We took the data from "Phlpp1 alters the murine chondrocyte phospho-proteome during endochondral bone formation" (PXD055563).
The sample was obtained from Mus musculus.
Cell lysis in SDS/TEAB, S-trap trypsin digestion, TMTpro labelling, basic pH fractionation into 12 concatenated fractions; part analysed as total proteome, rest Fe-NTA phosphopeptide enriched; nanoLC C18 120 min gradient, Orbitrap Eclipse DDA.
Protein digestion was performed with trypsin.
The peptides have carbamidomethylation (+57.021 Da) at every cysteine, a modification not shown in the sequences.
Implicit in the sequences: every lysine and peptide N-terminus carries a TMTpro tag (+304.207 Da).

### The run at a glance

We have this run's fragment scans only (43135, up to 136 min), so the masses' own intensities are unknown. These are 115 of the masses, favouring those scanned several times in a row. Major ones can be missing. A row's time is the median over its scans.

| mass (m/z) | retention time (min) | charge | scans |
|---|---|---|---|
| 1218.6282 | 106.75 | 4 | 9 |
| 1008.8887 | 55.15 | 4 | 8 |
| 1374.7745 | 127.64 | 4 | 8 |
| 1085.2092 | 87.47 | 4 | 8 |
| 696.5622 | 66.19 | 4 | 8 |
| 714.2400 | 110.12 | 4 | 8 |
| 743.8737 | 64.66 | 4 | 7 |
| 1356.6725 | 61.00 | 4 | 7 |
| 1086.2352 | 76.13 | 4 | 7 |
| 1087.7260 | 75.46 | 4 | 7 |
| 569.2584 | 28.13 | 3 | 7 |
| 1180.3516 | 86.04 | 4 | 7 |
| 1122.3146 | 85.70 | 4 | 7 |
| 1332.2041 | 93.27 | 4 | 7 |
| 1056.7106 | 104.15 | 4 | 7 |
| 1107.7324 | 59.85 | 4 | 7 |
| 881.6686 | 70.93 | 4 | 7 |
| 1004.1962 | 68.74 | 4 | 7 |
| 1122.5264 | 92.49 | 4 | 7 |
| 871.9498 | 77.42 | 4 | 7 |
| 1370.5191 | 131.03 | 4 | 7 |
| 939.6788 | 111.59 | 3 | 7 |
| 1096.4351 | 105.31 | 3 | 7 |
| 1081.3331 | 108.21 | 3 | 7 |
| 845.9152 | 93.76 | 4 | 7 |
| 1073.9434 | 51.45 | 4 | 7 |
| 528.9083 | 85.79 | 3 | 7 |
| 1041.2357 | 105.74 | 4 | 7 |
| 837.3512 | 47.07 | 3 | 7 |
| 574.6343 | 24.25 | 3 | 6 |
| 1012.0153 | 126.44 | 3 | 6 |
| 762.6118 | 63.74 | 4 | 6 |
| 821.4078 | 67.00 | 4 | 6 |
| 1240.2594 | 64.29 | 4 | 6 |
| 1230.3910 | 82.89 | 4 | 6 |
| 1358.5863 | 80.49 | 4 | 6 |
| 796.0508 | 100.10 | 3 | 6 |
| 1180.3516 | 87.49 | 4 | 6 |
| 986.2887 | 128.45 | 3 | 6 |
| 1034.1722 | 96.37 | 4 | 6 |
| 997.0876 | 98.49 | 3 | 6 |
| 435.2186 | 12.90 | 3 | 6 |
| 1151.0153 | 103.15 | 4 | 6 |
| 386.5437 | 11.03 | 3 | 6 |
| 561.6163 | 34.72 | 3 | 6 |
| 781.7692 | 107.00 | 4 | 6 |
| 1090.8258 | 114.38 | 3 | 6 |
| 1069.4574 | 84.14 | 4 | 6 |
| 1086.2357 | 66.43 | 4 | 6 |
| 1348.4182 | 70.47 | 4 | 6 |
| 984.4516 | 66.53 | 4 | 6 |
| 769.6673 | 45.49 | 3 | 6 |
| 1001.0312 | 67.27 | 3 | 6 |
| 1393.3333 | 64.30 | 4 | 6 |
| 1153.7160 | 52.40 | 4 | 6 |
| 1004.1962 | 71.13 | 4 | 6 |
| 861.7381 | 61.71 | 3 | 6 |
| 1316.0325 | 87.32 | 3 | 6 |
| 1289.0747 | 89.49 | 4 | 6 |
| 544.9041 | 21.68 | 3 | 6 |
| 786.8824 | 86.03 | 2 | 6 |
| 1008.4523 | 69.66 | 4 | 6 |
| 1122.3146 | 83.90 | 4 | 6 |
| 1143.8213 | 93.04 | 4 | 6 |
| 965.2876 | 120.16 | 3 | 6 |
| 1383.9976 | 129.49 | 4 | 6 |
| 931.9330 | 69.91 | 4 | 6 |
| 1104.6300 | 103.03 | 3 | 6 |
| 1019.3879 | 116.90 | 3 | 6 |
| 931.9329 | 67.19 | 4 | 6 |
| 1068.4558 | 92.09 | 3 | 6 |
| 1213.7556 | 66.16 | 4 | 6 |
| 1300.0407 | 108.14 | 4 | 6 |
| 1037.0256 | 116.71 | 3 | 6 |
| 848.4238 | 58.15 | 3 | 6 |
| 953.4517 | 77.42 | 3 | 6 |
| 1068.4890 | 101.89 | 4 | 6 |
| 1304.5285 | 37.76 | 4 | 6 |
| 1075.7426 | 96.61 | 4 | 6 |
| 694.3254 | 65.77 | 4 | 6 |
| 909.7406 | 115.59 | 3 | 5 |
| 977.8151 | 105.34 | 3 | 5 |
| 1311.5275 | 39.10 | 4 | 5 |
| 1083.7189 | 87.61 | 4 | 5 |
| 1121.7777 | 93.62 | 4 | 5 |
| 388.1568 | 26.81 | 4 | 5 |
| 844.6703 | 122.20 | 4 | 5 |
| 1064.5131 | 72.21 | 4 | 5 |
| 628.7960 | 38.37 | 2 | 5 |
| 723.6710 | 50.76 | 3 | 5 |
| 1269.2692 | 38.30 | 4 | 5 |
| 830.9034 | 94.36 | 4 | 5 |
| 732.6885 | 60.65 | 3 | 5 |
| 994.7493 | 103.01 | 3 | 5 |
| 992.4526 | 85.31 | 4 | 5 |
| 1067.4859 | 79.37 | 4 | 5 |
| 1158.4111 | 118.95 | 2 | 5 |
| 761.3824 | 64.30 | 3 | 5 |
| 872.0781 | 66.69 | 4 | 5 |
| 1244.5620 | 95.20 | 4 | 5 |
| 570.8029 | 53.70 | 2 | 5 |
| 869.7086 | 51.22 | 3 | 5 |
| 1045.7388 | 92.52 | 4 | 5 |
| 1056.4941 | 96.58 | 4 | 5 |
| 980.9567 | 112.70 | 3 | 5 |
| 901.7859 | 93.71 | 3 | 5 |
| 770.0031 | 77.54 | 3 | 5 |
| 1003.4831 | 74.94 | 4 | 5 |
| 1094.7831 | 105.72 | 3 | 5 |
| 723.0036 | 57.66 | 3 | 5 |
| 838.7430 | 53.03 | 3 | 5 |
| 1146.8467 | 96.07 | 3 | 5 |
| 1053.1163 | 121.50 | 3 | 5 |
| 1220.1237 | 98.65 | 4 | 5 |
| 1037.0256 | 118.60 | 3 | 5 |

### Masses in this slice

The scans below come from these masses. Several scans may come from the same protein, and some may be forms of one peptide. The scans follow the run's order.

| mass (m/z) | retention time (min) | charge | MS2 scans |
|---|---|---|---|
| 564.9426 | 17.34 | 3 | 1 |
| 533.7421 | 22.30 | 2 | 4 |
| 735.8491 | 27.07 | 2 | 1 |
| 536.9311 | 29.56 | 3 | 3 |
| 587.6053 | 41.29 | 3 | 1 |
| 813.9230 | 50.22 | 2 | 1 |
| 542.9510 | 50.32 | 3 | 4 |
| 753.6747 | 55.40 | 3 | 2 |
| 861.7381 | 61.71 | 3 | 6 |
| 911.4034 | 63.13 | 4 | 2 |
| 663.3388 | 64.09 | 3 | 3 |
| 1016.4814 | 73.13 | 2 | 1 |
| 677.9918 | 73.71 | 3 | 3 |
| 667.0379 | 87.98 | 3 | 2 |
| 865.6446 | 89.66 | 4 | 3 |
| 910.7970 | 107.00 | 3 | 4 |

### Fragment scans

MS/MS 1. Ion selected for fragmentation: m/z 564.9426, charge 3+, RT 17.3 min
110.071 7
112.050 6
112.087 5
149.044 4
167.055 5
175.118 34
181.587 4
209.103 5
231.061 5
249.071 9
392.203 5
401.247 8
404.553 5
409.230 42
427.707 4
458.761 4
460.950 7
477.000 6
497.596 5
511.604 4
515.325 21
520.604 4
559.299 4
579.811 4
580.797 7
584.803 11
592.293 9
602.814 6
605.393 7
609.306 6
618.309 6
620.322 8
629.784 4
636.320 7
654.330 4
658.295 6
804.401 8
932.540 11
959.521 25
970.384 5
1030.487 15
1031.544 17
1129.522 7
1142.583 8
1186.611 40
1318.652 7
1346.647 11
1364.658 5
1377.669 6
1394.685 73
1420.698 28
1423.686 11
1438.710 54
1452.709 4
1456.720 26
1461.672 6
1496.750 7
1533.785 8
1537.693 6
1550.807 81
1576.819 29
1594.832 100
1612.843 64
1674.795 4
Matched peaks: y1 = 175.118, y3 = 409.230, b6 = 959.521, b8^2+ = 559.299, y3-NH3 = 392.203, y6-H3PO4 = 636.320, b2-NH3 = 515.325, b9-H3PO4 = 1186.611, b11-H3PO4 = 1420.698, imm(H) = 110.071, imm(R-NH3) = 112.087
Proposed peptides:
1. RAPQSDGTS[+79.9663]PHR 85%
Source protein: Zinc finger protein 469 (Zfp469, A0A571BEL3)

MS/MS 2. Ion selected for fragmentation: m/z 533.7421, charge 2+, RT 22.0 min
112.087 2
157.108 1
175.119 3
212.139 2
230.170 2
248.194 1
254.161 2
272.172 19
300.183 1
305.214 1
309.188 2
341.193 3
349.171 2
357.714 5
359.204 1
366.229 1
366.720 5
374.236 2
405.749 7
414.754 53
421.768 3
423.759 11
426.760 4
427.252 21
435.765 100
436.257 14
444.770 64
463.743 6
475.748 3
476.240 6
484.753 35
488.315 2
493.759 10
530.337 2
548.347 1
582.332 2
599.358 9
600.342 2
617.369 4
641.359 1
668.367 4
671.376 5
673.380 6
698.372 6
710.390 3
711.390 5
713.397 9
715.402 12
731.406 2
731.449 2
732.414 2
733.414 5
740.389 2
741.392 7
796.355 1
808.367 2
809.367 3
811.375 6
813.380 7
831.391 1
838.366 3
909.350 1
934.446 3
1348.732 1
Matched peaks: -
Proposed peptides: no confident match

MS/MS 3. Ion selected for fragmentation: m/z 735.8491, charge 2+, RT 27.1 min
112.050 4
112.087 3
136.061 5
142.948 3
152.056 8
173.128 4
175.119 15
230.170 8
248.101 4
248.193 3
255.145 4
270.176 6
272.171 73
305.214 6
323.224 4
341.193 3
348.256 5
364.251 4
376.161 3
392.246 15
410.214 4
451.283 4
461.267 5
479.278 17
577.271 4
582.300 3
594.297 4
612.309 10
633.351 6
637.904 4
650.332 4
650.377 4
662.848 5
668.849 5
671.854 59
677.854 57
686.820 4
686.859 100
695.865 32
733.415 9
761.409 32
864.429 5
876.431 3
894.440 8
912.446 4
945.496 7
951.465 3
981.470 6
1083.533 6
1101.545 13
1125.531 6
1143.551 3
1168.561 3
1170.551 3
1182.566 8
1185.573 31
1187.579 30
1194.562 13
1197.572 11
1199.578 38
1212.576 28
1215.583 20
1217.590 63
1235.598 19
Matched peaks: y1 = 175.119, y2 = 272.171, b1 = 392.246, b2 = 479.278, b4 = 633.351, b5 = 761.409, b7 = 945.496, y2-NH3 = 255.145, y3-H3PO4 = 341.193, y6-H3PO4 = 612.309, y9-H3PO4 = 894.440, y10-H3PO4 = 981.470, b2-H2O = 461.267, b9-H3PO4 = 1101.545, a1 = 364.251, a2 = 451.283, a5 = 733.415, prec-H3PO4^2+ = 686.859, imm(R-NH3) = 112.087, whole tag = 305.214
Proposed peptides:
1. SSPGQPSSS[+79.9663]PR 95%
Source protein: Zinc finger protein 469 (Zfp469, A0A571BEL3)

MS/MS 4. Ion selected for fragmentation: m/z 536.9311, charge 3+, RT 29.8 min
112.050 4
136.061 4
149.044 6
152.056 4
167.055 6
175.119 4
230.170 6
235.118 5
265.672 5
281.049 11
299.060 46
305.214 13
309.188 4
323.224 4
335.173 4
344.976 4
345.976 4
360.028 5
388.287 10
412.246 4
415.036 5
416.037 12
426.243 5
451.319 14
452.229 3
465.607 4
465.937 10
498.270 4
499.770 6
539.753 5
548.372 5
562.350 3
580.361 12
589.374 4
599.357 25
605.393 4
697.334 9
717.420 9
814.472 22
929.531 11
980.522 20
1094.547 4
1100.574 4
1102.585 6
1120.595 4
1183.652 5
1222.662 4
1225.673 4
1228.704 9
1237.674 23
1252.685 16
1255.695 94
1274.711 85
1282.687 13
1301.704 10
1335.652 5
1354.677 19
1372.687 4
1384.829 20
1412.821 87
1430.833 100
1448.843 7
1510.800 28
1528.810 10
Matched peaks: y1 = 451.319, y2 = 580.361, y3 = 717.420, y4 = 814.472, y2-H2O = 562.350, b2-H3PO4^2+ = 265.672, b3-H3PO4 = 697.334, whole tag = 305.214
Proposed peptides:
1. S[+79.9663]RS[+79.9663]PHEK 90%
Source protein: Splicing factor, suppressor of white-apricot homolog (Sfswap, Q3USH5)

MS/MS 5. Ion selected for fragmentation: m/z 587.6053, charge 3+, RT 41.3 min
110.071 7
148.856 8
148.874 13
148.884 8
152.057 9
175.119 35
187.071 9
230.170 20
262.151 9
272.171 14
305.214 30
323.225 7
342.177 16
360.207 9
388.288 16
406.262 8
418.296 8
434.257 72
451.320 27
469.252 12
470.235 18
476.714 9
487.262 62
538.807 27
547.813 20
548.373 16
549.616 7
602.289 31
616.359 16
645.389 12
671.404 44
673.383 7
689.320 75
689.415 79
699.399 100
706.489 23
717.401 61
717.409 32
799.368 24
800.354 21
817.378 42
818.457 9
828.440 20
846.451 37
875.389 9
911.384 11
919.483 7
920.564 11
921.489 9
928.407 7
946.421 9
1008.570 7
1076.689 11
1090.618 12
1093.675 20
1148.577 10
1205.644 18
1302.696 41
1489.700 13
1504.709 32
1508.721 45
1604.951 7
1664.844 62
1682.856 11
Matched peaks: y1 = 175.119, y2 = 262.151, y4 = 487.262, y5 = 602.289, y6 = 689.320, y7 = 817.378, y8 = 946.421, b1 = 434.257, y3-NH3 = 342.177, y4-H2O = 469.252, y4-NH3 = 470.235, y7-H2O = 799.368, y7-NH3 = 800.354, y8-H2O = 928.407, b3-H3PO4 = 616.359, b4-H3PO4 = 717.409, b5-H3PO4 = 846.451, a1 = 406.262, whole tag = 305.214
Proposed peptides:
1. ELS[+79.9663]TEQSDQPSR 85%
2. ELST[+79.9663]EQSDQPSR 10%
Source protein: G patch domain-containing protein 4 (Gpatch4, Q3TFK5)

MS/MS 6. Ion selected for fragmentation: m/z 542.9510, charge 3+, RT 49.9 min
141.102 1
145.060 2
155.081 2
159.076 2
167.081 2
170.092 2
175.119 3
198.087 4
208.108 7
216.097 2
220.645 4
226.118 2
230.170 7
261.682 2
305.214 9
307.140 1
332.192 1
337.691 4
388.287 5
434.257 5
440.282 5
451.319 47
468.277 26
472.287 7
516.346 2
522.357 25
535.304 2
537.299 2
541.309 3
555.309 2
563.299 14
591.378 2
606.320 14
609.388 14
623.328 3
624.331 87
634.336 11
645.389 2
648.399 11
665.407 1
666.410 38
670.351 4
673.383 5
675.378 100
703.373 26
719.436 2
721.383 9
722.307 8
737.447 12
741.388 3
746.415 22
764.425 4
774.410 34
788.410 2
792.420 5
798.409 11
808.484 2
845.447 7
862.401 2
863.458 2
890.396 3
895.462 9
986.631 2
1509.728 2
Matched peaks: y1 = 451.319, y2 = 522.357, y2^2+ = 261.682, y3 = 609.388, y4 = 666.410, y5 = 737.447, y6 = 808.484, b1 = 468.277, b2 = 555.309, b3 = 722.307, b5 = 890.396, y3-H2O = 591.378, y4-H2O = 648.399, y5-H2O = 719.436, b2-H2O = 537.299, b3-H3PO4 = 624.331, b4-H3PO4 = 721.383, b5-H3PO4 = 792.420, b6-H3PO4 = 863.458, a1 = 440.282, a5 = 862.401, internal GS = 145.060, internal SA = 159.076, internal AGS-H2O = 198.087, internal AGS = 216.097, whole tag = 305.214
Proposed peptides:
1. YSS[+79.9663]PAAGSAK 98%
Source protein: Retinoblastoma-like protein 1 (Rbl1, Q64701)

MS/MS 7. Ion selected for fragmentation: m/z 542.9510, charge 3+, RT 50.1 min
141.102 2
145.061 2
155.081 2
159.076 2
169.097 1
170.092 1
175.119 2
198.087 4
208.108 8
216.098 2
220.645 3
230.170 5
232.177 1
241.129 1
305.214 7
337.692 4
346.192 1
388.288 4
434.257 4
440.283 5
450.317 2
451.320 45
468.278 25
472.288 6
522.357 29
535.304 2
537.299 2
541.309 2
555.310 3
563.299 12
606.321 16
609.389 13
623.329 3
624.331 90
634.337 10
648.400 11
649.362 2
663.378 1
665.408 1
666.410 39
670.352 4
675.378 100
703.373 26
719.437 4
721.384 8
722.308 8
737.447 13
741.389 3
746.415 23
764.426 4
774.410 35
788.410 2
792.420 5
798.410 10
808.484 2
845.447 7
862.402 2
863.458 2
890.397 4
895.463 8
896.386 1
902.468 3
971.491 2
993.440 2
Same precursor as scan 6 and at about the same time. The peaks in common include that scan's b3, b5, y1, y2, y3, y4, y5 and y6.
Matched peaks: y1 = 451.320, y2 = 522.357, y3 = 609.389, y4 = 666.410, y5 = 737.447, y6 = 808.484, b1 = 468.278, b2 = 555.310, b3 = 722.308, b5 = 890.397, y4-H2O = 648.400, y5-H2O = 719.437, b2-H2O = 537.299, b3-H3PO4 = 624.331, b4-H3PO4 = 721.384, b5-H3PO4 = 792.420, b6-H3PO4 = 863.458, a1 = 440.283, a5 = 862.402, internal PA-CO = 141.102, internal GS = 145.061, internal SA = 159.076, internal PA = 169.097, internal AGS-H2O = 198.087, internal AGS = 216.098, whole tag = 305.214
Proposed peptides:
1. YSS[+79.9663]PAAGSAK 98%
Source protein: Retinoblastoma-like protein 1 (Rbl1, Q64701)

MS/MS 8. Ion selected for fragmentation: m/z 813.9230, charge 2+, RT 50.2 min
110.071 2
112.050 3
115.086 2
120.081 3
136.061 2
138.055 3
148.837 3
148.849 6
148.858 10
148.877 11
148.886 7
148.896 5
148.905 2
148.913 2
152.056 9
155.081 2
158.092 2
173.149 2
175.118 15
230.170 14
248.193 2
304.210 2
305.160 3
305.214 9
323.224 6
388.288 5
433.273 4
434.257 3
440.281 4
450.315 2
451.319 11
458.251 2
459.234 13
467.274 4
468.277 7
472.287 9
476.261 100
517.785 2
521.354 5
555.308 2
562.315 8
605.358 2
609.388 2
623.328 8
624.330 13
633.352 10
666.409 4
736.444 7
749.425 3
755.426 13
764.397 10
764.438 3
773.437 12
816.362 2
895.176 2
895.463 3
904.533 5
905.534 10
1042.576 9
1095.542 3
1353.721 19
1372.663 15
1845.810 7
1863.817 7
The same neutral mass as scan 6, in a different charge state and at about the same time. Shared peaks include scan 6's b1, b2, y1, y3 and y4.
Matched peaks: y1 = 451.319, y3 = 609.388, y4 = 666.409, y7 = 905.534, b1 = 468.277, b2 = 555.308, b3-H3PO4 = 624.330, a1 = 440.281, whole tag = 305.214
Proposed peptides:
1. YSS[+79.9663]PAAGSAK 90%
Source protein: Retinoblastoma-like protein 1 (Rbl1, Q64701)

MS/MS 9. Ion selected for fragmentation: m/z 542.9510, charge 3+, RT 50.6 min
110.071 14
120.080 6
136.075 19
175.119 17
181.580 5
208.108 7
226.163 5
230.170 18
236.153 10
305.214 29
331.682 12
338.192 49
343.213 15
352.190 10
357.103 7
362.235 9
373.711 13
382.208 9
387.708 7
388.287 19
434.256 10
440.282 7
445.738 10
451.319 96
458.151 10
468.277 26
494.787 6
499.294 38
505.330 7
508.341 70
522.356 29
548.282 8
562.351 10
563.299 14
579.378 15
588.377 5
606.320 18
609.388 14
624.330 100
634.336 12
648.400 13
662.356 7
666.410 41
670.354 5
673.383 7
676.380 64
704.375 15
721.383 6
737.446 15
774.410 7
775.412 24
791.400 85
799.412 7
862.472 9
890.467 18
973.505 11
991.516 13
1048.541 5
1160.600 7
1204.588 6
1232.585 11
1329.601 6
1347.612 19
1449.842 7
Same precursor as scan 6. The peaks in common include that scan's b1, y1, y2, y3, y4 and y5.
Matched peaks: y1 = 451.319, y1^2+ = 226.163, y2 = 522.356, y3 = 609.388, y4 = 666.410, y5 = 737.446, b1 = 468.277, y2-NH3 = 505.330, y4-H2O = 648.400, b3-H3PO4 = 624.330, b4-H3PO4 = 721.383, a1 = 440.282, imm(Y) = 136.075, whole tag = 305.214
Proposed peptides:
1. YSS[+79.9663]PAAGSAK 80%
2. YS[+79.9663]SPAAGSAK 20%
Source protein: Retinoblastoma-like protein 1 (Rbl1, Q64701)

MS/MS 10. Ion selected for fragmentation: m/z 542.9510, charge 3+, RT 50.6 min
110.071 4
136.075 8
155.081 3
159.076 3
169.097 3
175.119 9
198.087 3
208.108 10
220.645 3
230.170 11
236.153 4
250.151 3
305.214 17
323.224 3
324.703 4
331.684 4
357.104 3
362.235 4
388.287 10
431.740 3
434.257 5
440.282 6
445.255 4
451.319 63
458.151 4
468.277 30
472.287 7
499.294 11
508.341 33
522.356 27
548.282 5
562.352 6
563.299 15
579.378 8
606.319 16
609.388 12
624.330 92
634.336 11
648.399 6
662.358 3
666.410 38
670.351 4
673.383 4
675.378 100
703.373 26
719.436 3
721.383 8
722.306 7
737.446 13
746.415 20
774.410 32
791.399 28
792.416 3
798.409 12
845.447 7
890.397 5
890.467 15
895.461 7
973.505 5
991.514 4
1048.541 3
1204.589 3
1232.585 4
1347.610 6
Same precursor as scan 6. The peaks in common include scan 6's b1, b3, b5, y1, y2, y3, y4 and y5.
Matched peaks: y1 = 451.319, y2 = 522.356, y3 = 609.388, y4 = 666.410, y5 = 737.446, b1 = 468.277, b3 = 722.306, b5 = 890.397, y4-H2O = 648.399, y4-H2O^2+ = 324.703, y5-H2O = 719.436, b3-H3PO4 = 624.330, b4-H3PO4 = 721.383, b5-H3PO4 = 792.416, a1 = 440.282, imm(Y) = 136.075, whole tag = 305.214
Proposed peptides:
1. YSS[+79.9663]PAAGSAK 80%
2. YS[+79.9663]SPAAGSAK 20%
Source protein: Retinoblastoma-like protein 1 (Rbl1, Q64701)

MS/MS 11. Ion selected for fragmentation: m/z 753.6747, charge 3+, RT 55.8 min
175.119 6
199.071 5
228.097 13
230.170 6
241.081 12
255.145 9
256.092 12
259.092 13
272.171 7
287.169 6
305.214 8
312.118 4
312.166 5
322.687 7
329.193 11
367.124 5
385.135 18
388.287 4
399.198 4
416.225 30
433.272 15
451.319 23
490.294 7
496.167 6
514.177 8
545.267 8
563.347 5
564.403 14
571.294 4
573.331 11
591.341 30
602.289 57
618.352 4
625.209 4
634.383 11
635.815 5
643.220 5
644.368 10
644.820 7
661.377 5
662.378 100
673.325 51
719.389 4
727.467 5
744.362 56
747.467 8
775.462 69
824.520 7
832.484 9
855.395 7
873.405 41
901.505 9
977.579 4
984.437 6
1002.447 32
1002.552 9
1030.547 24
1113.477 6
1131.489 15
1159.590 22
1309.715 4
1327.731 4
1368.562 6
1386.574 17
Matched peaks: y1 = 175.119, y2 = 272.171, y3 = 329.193, y4 = 416.225, y5 = 545.267, y6 = 602.289, y7 = 673.325, y8 = 744.362, y9 = 873.405, y10 = 1002.447, y11 = 1131.489, b1 = 433.272, b2 = 490.294, b3 = 591.341, b4 = 662.378, b5 = 775.462, b6 = 832.484, y2-NH3 = 255.145, y3-NH3 = 312.166, y4-NH3 = 399.198, y9-H2O = 855.395, y10-H2O = 984.437, y11-H2O = 1113.477, y14-H3PO4 = 1386.574, b3-H2O = 573.331, b4-H2O = 644.368, b7-H3PO4 = 901.505, b8-H3PO4 = 1030.547, b9-H3PO4 = 1159.590, a3 = 563.347, a4 = 634.383, a5 = 747.467, internal EE-H2O = 241.081, internal EE = 259.092, whole tag = 305.214
Proposed peptides:
1. QGTAIGS[+79.9663]EEEEAAGESGPR 99%
Source protein: G patch domain-containing protein 4 (Gpatch4, Q3TFK5)

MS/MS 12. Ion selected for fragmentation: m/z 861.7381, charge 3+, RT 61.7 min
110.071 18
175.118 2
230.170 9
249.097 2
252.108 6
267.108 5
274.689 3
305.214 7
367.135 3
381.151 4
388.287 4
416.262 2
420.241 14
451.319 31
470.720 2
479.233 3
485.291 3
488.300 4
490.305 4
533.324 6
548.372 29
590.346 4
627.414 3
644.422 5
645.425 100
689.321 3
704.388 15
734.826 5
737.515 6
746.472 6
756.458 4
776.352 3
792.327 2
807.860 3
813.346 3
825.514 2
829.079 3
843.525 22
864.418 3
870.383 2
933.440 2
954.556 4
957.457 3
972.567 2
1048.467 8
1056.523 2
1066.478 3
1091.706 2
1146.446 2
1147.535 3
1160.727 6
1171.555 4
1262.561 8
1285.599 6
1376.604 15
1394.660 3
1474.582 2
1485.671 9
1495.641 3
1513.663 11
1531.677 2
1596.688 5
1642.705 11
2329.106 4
Matched peaks: y1 = 451.319, y2 = 548.372, y2^2+ = 274.689, y3 = 645.425, y4 = 746.472, y5 = 843.525, y6 = 972.567, b1 = 420.241, b2 = 533.324, b3 = 590.346, b4 = 704.388, b5 = 864.418, b7 = 1146.446, b10 = 1474.582, y3-H2O = 627.414, y5-H2O = 825.514, y6-H2O = 954.556, b6-H3PO4 = 933.440, b7-H3PO4 = 1048.467, b8-H3PO4 = 1147.535, b9-H3PO4 = 1262.561, b10-H3PO4 = 1376.604, b11-H3PO4 = 1513.663, b12-H3PO4 = 1642.705, b13-H3PO4^2+ = 870.383, prec-H3PO4^3+ = 829.079, internal HE-H2O = 249.097, internal NH = 252.108, internal HE = 267.108, internal DNH = 367.135, internal NHE = 381.151, imm(H) = 110.071, whole tag = 305.214
Proposed peptides:
1. DLGNCS[+79.9663]DVDNHEPTPPK 99%
Source protein: G patch domain-containing protein 4 (Gpatch4, Q3TFK5)

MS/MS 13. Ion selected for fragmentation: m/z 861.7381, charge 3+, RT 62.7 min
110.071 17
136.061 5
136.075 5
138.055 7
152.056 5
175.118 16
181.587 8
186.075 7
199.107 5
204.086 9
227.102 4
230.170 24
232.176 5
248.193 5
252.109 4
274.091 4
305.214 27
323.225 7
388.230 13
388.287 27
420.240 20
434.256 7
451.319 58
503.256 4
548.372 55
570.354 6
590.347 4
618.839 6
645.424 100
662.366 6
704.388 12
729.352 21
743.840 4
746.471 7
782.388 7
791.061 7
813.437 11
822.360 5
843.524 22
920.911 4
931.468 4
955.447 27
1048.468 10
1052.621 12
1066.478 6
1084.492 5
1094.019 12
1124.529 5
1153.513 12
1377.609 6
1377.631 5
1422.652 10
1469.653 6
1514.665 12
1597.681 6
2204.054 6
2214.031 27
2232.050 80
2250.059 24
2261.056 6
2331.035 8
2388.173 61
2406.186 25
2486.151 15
Same precursor as scan 12. Recurring here: that scan's b1, b3, b4, y1, y2, y3, y4 and y5.
Matched peaks: y1 = 451.319, y2 = 548.372, y3 = 645.424, y4 = 746.471, y5 = 843.524, b1 = 420.240, b3 = 590.347, b4 = 704.388, b7-H3PO4 = 1048.468, b14-H3PO4^2+ = 920.911, imm(H) = 110.071, whole tag = 305.214
Proposed peptides:
1. DLGNCS[+79.9663]DVDNHEPTPPK 98%
Source protein: G patch domain-containing protein 4 (Gpatch4, Q3TFK5)

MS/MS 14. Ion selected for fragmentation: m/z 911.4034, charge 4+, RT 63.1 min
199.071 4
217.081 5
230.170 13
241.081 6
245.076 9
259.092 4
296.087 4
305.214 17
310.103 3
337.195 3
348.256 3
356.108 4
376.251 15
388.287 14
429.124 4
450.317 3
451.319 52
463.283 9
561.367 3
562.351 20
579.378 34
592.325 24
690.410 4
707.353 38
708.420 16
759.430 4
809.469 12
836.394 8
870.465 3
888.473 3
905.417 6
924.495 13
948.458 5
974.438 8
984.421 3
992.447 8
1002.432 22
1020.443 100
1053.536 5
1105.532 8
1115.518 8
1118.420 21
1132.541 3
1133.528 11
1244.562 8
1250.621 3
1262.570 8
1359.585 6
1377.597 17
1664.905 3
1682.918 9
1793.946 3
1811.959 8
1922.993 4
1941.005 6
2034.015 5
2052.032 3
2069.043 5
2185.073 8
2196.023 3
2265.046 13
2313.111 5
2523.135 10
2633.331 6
Matched peaks: y1 = 451.319, y2 = 579.378, y3 = 708.420, y4 = 809.469, y5 = 924.495, y6 = 1053.536, b1 = 376.251, b2 = 463.283, b3 = 592.325, b4 = 707.353, b5 = 836.394, b7 = 1118.420, y2-H2O = 561.367, y2-NH3 = 562.351, y3-H2O = 690.410, y8-H3PO4 = 1250.621, y9-H3PO4 = 1682.918, y10-H3PO4 = 1811.959, y11-H3PO4 = 1941.005, y13-H3PO4 = 2185.073, y13-H2O = 2265.046, b6-H3PO4 = 905.417, b7-H3PO4 = 1020.443, b8-H3PO4 = 1133.528, b9-H3PO4 = 1262.570, b10-H3PO4 = 1377.597, a1 = 348.256, internal SE-H2O = 199.071, internal SE = 217.081, internal EE-H2O = 241.081, internal ED = 245.076, internal EE = 259.092, whole tag = 305.214
Proposed peptides:
1. ASEDES[+79.9663]DLEDEEEKS[+79.9663]QEDTEQK 99%
Source protein: DNA replication licensing factor MCM3 (Mcm3, P25206)

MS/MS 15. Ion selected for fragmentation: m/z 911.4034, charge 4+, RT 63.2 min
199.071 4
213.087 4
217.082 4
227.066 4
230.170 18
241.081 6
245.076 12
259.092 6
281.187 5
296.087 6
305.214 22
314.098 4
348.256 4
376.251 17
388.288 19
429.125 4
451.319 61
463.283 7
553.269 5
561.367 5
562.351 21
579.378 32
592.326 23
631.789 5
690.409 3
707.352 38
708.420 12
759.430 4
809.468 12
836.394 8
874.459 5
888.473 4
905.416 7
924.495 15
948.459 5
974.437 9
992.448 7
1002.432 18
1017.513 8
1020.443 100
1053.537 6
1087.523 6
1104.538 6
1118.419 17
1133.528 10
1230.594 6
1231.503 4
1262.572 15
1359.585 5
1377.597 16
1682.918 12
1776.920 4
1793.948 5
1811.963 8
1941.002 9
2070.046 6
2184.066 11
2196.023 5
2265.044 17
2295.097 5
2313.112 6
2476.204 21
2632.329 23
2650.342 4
Same precursor as scan 14 and at about the same time. Shared peaks include that scan's b5, b7, y1, y2, y3, y4, y5 and y6.
Matched peaks: y1 = 451.319, y2 = 579.378, y3 = 708.420, y4 = 809.468, y5 = 924.495, y6 = 1053.537, b1 = 376.251, b2 = 463.283, b3 = 592.326, b4 = 707.352, b5 = 836.394, b7 = 1118.419, b8 = 1231.503, y2-H2O = 561.367, y2-NH3 = 562.351, y3-H2O = 690.409, y9-H3PO4 = 1682.918, y10-H3PO4 = 1811.963, y11-H3PO4 = 1941.002, y12-H3PO4 = 2070.046, y13-H2O = 2265.044, b6-H3PO4 = 905.416, b7-H3PO4 = 1020.443, b8-H3PO4 = 1133.528, b9-H3PO4 = 1262.572, b10-H3PO4 = 1377.597, a1 = 348.256, internal SE-H2O = 199.071, internal SE = 217.082, internal ED-H2O = 227.066, internal EE-H2O = 241.081, internal ED = 245.076, internal EE = 259.092, whole tag = 305.214
Proposed peptides:
1. ASEDES[+79.9663]DLEDEEEKS[+79.9663]QEDTEQK 99%
Source protein: DNA replication licensing factor MCM3 (Mcm3, P25206)

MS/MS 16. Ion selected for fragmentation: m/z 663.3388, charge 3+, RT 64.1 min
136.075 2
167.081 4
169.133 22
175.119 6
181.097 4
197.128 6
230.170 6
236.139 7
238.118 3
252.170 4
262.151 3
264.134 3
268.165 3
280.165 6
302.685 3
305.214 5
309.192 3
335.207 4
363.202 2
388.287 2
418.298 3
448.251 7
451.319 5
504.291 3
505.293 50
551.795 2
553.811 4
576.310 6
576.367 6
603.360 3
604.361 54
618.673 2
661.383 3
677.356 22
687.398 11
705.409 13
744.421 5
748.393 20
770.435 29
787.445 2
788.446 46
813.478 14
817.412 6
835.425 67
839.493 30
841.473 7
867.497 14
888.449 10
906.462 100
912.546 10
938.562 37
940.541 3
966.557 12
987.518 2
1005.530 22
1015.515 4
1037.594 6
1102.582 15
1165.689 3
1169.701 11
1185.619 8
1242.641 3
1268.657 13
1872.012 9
Matched peaks: y1 = 175.119, y2 = 262.151, y4 = 448.251, y5 = 576.310, y6 = 677.356, y7 = 748.393, y8 = 835.425, y9 = 906.462, y10 = 1005.530, y11 = 1102.582, y11^2+ = 551.795, b2 = 505.293, b3 = 604.361, b4 = 705.409, y8-H2O = 817.412, y9-H2O = 888.449, y10-H2O = 987.518, y12-H3PO4 = 1185.619, b4-H2O = 687.398, b5-H3PO4 = 788.446, a3 = 576.367, internal PV-CO = 169.133, internal PV = 197.128, internal PVA = 268.165, whole tag = 305.214
Proposed peptides:
1. EAVTT[+79.9663]PVASATQSVSR 99%
Source protein: Retinoblastoma-like protein 1 (Rbl1, Q64701)

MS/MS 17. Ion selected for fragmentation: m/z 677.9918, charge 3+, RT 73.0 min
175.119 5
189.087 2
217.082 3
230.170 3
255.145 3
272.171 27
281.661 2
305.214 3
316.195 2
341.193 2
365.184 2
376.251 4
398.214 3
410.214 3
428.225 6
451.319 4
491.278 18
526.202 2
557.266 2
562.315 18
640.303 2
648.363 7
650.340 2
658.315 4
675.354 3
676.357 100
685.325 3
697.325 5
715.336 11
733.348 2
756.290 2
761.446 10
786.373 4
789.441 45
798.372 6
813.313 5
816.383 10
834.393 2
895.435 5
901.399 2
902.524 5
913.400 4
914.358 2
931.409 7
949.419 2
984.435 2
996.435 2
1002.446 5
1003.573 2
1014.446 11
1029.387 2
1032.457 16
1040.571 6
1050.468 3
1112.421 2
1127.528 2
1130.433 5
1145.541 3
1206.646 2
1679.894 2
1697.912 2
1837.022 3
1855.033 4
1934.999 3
Matched peaks: y1 = 175.119, y2 = 272.171, y4 = 526.202, y6 = 756.290, y7 = 813.313, y8 = 914.358, y9 = 1029.387, y10 = 1130.433, b1 = 376.251, b2 = 491.278, b3 = 562.315, b4 = 676.357, b5 = 789.441, b6 = 902.524, b7 = 1003.573, y2-NH3 = 255.145, y3-H3PO4 = 341.193, y4-H3PO4 = 428.225, y5-H3PO4 = 557.266, y6-H3PO4 = 658.315, y7-H3PO4 = 715.336, y8-H3PO4 = 816.383, y9-H3PO4 = 931.409, y10-H3PO4 = 1032.457, y10-H2O = 1112.421, y11-H3PO4 = 1145.541, a4 = 648.363, a5 = 761.446, internal TD-CO = 189.087, internal TD = 217.082, whole tag = 305.214
Proposed peptides:
1. ADANLLTDTGTESS[+79.9663]PR 95%
2. ADANLLTDTGTES[+79.9663]SPR 5%
Source protein: Exosome complex component RRP46 (Exosc5, Q9CRA8)

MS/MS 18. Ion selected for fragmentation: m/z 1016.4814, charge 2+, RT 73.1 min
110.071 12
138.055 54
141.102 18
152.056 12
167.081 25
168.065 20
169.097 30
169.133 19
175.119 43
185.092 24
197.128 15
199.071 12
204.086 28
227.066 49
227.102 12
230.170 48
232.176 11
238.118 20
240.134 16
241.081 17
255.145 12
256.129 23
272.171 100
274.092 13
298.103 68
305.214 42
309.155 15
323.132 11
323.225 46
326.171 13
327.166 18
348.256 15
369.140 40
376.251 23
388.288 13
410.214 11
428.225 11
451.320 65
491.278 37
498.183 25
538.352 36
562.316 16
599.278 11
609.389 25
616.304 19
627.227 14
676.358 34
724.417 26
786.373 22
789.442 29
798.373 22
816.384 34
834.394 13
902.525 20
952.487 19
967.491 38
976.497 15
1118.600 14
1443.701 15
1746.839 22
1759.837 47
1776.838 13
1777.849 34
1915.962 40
The same neutral mass as scan 17, at another charge and at about the same time. Recurring here: scan 17's b1, b2, b3, b4, b5, b6, y1 and y2.
Matched peaks: y1 = 175.119, y2 = 272.171, b1 = 376.251, b2 = 491.278, b3 = 562.316, b4 = 676.358, b5 = 789.442, b6 = 902.525, b8 = 1118.600, y2-NH3 = 255.145, y4-H3PO4 = 428.225, y8-H3PO4 = 816.384, y14-H3PO4 = 1443.701, a1 = 348.256, prec-H3PO4^2+ = 967.491, whole tag = 305.214
Proposed peptides:
1. ADANLLTDTGTESS[+79.9663]PR 85%
2. ADANLLTDTGTES[+79.9663]SPR 10%
Source protein: Exosome complex component RRP46 (Exosc5, Q9CRA8)

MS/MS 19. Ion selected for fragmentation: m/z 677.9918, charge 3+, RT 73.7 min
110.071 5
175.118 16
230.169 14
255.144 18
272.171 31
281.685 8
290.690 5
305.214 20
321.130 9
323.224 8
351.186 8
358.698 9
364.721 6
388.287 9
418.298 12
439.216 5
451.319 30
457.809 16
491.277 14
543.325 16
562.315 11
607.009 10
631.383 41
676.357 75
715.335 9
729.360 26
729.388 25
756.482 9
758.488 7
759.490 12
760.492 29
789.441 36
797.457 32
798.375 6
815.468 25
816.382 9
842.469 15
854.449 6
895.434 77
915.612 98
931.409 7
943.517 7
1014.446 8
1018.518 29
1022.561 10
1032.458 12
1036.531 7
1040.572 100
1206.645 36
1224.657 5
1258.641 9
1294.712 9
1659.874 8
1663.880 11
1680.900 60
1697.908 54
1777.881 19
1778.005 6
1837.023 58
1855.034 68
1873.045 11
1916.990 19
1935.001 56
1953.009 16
The same precursor as scan 17. The peaks in common include that scan's b2, b3, b4, b5, y1 and y2.
Matched peaks: y1 = 175.118, y2 = 272.171, b2 = 491.277, b3 = 562.315, b4 = 676.357, b5 = 789.441, y2-NH3 = 255.144, y7-H3PO4 = 715.335, y8-H3PO4 = 816.382, y9-H3PO4 = 931.409, y10-H3PO4 = 1032.458, whole tag = 305.214
Proposed peptides:
1. ADANLLTDTGTESS[+79.9663]PR 55%
2. ADANLLTDTGTES[+79.9663]SPR 25%
3. ADANLLTDTGT[+79.9663]ESSPR 10%
4. ADANLLTDT[+79.9663]GTESSPR 5%
Source protein: Exosome complex component RRP46 (Exosc5, Q9CRA8)

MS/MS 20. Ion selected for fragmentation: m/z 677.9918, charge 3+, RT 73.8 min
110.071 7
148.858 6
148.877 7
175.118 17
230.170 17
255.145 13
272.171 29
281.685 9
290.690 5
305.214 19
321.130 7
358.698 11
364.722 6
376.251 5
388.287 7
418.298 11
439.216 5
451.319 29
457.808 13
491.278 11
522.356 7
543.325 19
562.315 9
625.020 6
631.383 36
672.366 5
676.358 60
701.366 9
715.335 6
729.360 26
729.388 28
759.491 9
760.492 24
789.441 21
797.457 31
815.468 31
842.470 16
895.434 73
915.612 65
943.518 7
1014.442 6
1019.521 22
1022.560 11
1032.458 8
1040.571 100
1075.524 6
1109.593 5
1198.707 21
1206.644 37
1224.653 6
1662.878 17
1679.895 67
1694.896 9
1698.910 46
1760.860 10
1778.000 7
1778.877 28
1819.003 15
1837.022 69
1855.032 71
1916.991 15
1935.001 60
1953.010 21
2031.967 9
Matched peaks: y1 = 175.118, y2 = 272.171, b1 = 376.251, b2 = 491.278, b3 = 562.315, b4 = 676.358, b5 = 789.441, y2-NH3 = 255.145, y7-H3PO4 = 715.335, y10-H3PO4 = 1032.458, whole tag = 305.214
Proposed peptides:
1. ADANLLTDTGTESS[+79.9663]PR 45%
2. ADANLLTDTGTES[+79.9663]SPR 20%
3. ADANLLT[+79.9663]DTGTESSPR 10%
4. ADANLLTDTGT[+79.9663]ESSPR 10%
Source protein: Exosome complex component RRP46 (Exosc5, Q9CRA8), if the peptide is right

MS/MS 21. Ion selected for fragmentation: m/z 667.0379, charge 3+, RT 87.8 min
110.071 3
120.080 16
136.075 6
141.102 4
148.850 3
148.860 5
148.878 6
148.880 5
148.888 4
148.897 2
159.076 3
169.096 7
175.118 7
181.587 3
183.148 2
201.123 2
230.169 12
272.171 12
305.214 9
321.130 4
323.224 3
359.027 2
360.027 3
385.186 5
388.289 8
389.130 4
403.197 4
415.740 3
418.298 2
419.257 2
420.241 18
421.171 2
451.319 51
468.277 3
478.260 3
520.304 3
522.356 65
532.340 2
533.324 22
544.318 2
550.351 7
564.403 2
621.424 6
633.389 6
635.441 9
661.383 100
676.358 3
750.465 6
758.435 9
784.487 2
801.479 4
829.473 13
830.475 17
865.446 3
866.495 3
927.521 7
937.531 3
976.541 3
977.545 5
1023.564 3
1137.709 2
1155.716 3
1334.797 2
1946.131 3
Matched peaks: y1 = 451.319, y2 = 522.356, y3 = 635.441, y4 = 750.465, y7 = 1023.564, b1 = 420.241, b2 = 533.324, b3 = 661.383, b4 = 758.435, b5 = 829.473, b6 = 976.541, a3 = 633.389, a5 = 801.479, internal PA-CO = 141.102, internal SA = 159.076, internal PA = 169.096, internal SADD = 389.130, internal PAFS = 403.197, internal FSAD = 421.171, imm(F) = 120.080, whole tag = 305.214
Proposed peptides:
1. DIQPAFSADDIAK 99%
Source protein: DNA replication licensing factor MCM3 (Mcm3, P25206)

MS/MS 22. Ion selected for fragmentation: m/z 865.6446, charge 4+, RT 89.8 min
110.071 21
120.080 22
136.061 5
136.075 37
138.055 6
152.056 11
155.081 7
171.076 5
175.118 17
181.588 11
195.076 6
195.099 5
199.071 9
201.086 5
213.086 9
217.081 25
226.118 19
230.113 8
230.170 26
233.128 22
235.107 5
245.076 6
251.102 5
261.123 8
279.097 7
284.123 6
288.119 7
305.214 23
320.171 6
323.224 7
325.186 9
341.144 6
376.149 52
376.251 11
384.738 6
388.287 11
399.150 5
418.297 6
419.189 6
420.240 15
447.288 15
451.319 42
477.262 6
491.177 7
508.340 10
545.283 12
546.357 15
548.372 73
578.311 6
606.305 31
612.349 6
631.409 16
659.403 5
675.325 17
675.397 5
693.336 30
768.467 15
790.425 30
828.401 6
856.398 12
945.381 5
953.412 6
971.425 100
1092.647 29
Matched peaks: y1 = 451.319, y2 = 548.372, b1 = 420.240, b2 = 477.262, b3 = 606.305, b4 = 693.336, b5 = 856.398, b6 = 971.425, y3-H3PO4 = 631.409, y4-H3PO4 = 768.467, y4-H3PO4^2+ = 384.738, y7-H3PO4 = 1092.647, y8-H3PO4^2+ = 612.349, b4-H2O = 675.325, b6-H2O = 953.412, a3 = 578.311, a5 = 828.401, internal ES-H2O = 199.071, internal EA = 201.086, internal DP = 213.086, internal ES = 217.081, internal PQ = 226.118, internal TQ = 230.113, internal PY-CO = 233.128, internal FS = 235.107, internal SY = 251.102, internal PY = 261.123, internal YD = 279.097, internal SEA = 288.119, internal PQV = 325.186, internal YDP = 376.149, internal DPYD = 491.177, imm(H) = 110.071, imm(F) = 120.080, imm(Y) = 136.075, whole tag = 305.214
Proposed peptides:
1. DGESYDPYDFSEAETQMPQVHT[+79.9663]PK 99%
Source protein: DNA replication licensing factor MCM3 (Mcm3, P25206)

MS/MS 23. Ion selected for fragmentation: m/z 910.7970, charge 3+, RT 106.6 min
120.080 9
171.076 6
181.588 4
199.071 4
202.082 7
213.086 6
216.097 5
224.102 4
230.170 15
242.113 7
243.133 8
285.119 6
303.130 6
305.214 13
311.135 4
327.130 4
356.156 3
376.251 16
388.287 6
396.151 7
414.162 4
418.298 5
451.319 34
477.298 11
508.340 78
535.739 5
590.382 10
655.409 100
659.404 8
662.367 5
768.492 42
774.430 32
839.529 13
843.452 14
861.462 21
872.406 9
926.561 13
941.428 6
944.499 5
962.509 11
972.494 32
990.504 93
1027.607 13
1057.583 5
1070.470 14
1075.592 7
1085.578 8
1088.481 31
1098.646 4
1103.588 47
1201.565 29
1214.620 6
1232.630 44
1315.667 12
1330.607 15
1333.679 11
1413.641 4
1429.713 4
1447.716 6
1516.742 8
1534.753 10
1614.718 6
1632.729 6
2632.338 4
Matched peaks: y1 = 451.319, y2 = 508.340, y3 = 655.409, y4 = 768.492, y5 = 839.529, y6 = 926.561, y7 = 1027.607, y8 = 1098.646, b1 = 376.251, b2 = 477.298, b3 = 590.382, b5 = 872.406, b7 = 1088.481, b8 = 1201.565, b9 = 1330.607, b12 = 1632.729, b4-H3PO4 = 659.404, b5-H3PO4 = 774.430, b6-H3PO4 = 861.462, b6-H2O = 941.428, b7-H3PO4 = 990.504, b7-H2O = 1070.470, b8-H3PO4 = 1103.588, b9-H3PO4 = 1232.630, b10-H3PO4 = 1333.679, b10-H2O = 1413.641, b11-H3PO4 = 1447.716, b12-H3PO4 = 1534.753, b12-H2O = 1614.718, internal NS = 202.082, internal TN = 216.097, internal EI = 243.133, internal TNS-H2O = 285.119, internal TNS = 303.130, imm(F) = 120.080, whole tag = 305.214
Proposed peptides:
1. ATLS[+79.9663]DSEIETNSATSAIFGK 99%
Source protein: MAP kinase-activating death domain protein (Madd, Q80U28)

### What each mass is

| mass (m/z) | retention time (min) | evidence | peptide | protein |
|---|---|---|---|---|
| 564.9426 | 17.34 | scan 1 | RAPQSDGTS[+79.9663]PHR | Zfp469 |
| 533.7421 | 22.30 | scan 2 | unassigned | - |
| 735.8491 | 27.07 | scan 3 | SSPGQPSSS[+79.9663]PR | Zfp469 |
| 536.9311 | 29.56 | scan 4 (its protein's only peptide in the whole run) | S[+79.9663]RS[+79.9663]PHEK | Sfswap (rests on one peptide) |
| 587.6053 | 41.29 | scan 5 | ELS[+79.9663]TEQSDQPSR (site uncertain) | Gpatch4 |
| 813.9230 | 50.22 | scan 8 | YSS[+79.9663]PAAGSAK | Rbl1 |
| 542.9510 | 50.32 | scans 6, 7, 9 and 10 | YSS[+79.9663]PAAGSAK | Rbl1 |
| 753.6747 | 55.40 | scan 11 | QGTAIGS[+79.9663]EEEEAAGESGPR | Gpatch4 |
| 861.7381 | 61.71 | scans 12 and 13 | DLGNCS[+79.9663]DVDNHEPTPPK | Gpatch4 |
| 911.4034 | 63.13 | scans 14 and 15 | ASEDES[+79.9663]DLEDEEEKS[+79.9663]QEDTEQK | Mcm3 |
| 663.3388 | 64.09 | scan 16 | EAVTT[+79.9663]PVASATQSVSR | Rbl1 |
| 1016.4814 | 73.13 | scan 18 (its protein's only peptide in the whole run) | ADANLLTDTGTESS[+79.9663]PR (site uncertain) | Exosc5 (rests on one peptide) |
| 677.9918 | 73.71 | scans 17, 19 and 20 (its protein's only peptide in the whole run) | ADANLLTDTGTESS[+79.9663]PR (site uncertain) | Exosc5 (rests on one peptide) |
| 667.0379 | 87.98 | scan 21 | DIQPAFSADDIAK | Mcm3 |
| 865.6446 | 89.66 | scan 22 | DGESYDPYDFSEAETQMPQVHT[+79.9663]PK | Mcm3 |
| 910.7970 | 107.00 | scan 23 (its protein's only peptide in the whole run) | ATLS[+79.9663]DSEIETNSATSAIFGK | Madd (rests on one peptide) |

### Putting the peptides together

- Scans 1 and 3: 2 peptides of Zinc finger protein 469 (Zfp469, A0A571BEL3). These scans cover residues 187-198 and 492-502 of its 3765 residues.
- Scans 5, 11, 12 and 13: 3 peptides of G patch domain-containing protein 4 (Gpatch4, Q3TFK5). These scans cover residues 125-141 and 252-282 of its 415 residues.
- Scans 6, 7, 8, 9, 10 and 16: 2 peptides of Retinoblastoma-like protein 1 (Rbl1, Q64701). These scans cover residues 381-396 and 648-657 of its 1063 residues.
- Scans 14, 15, 21 and 22: 3 peptides of DNA replication licensing factor MCM3 (Mcm3, P25206). These scans cover residues 271-283, 667-688 and 698-721 of its 812 residues.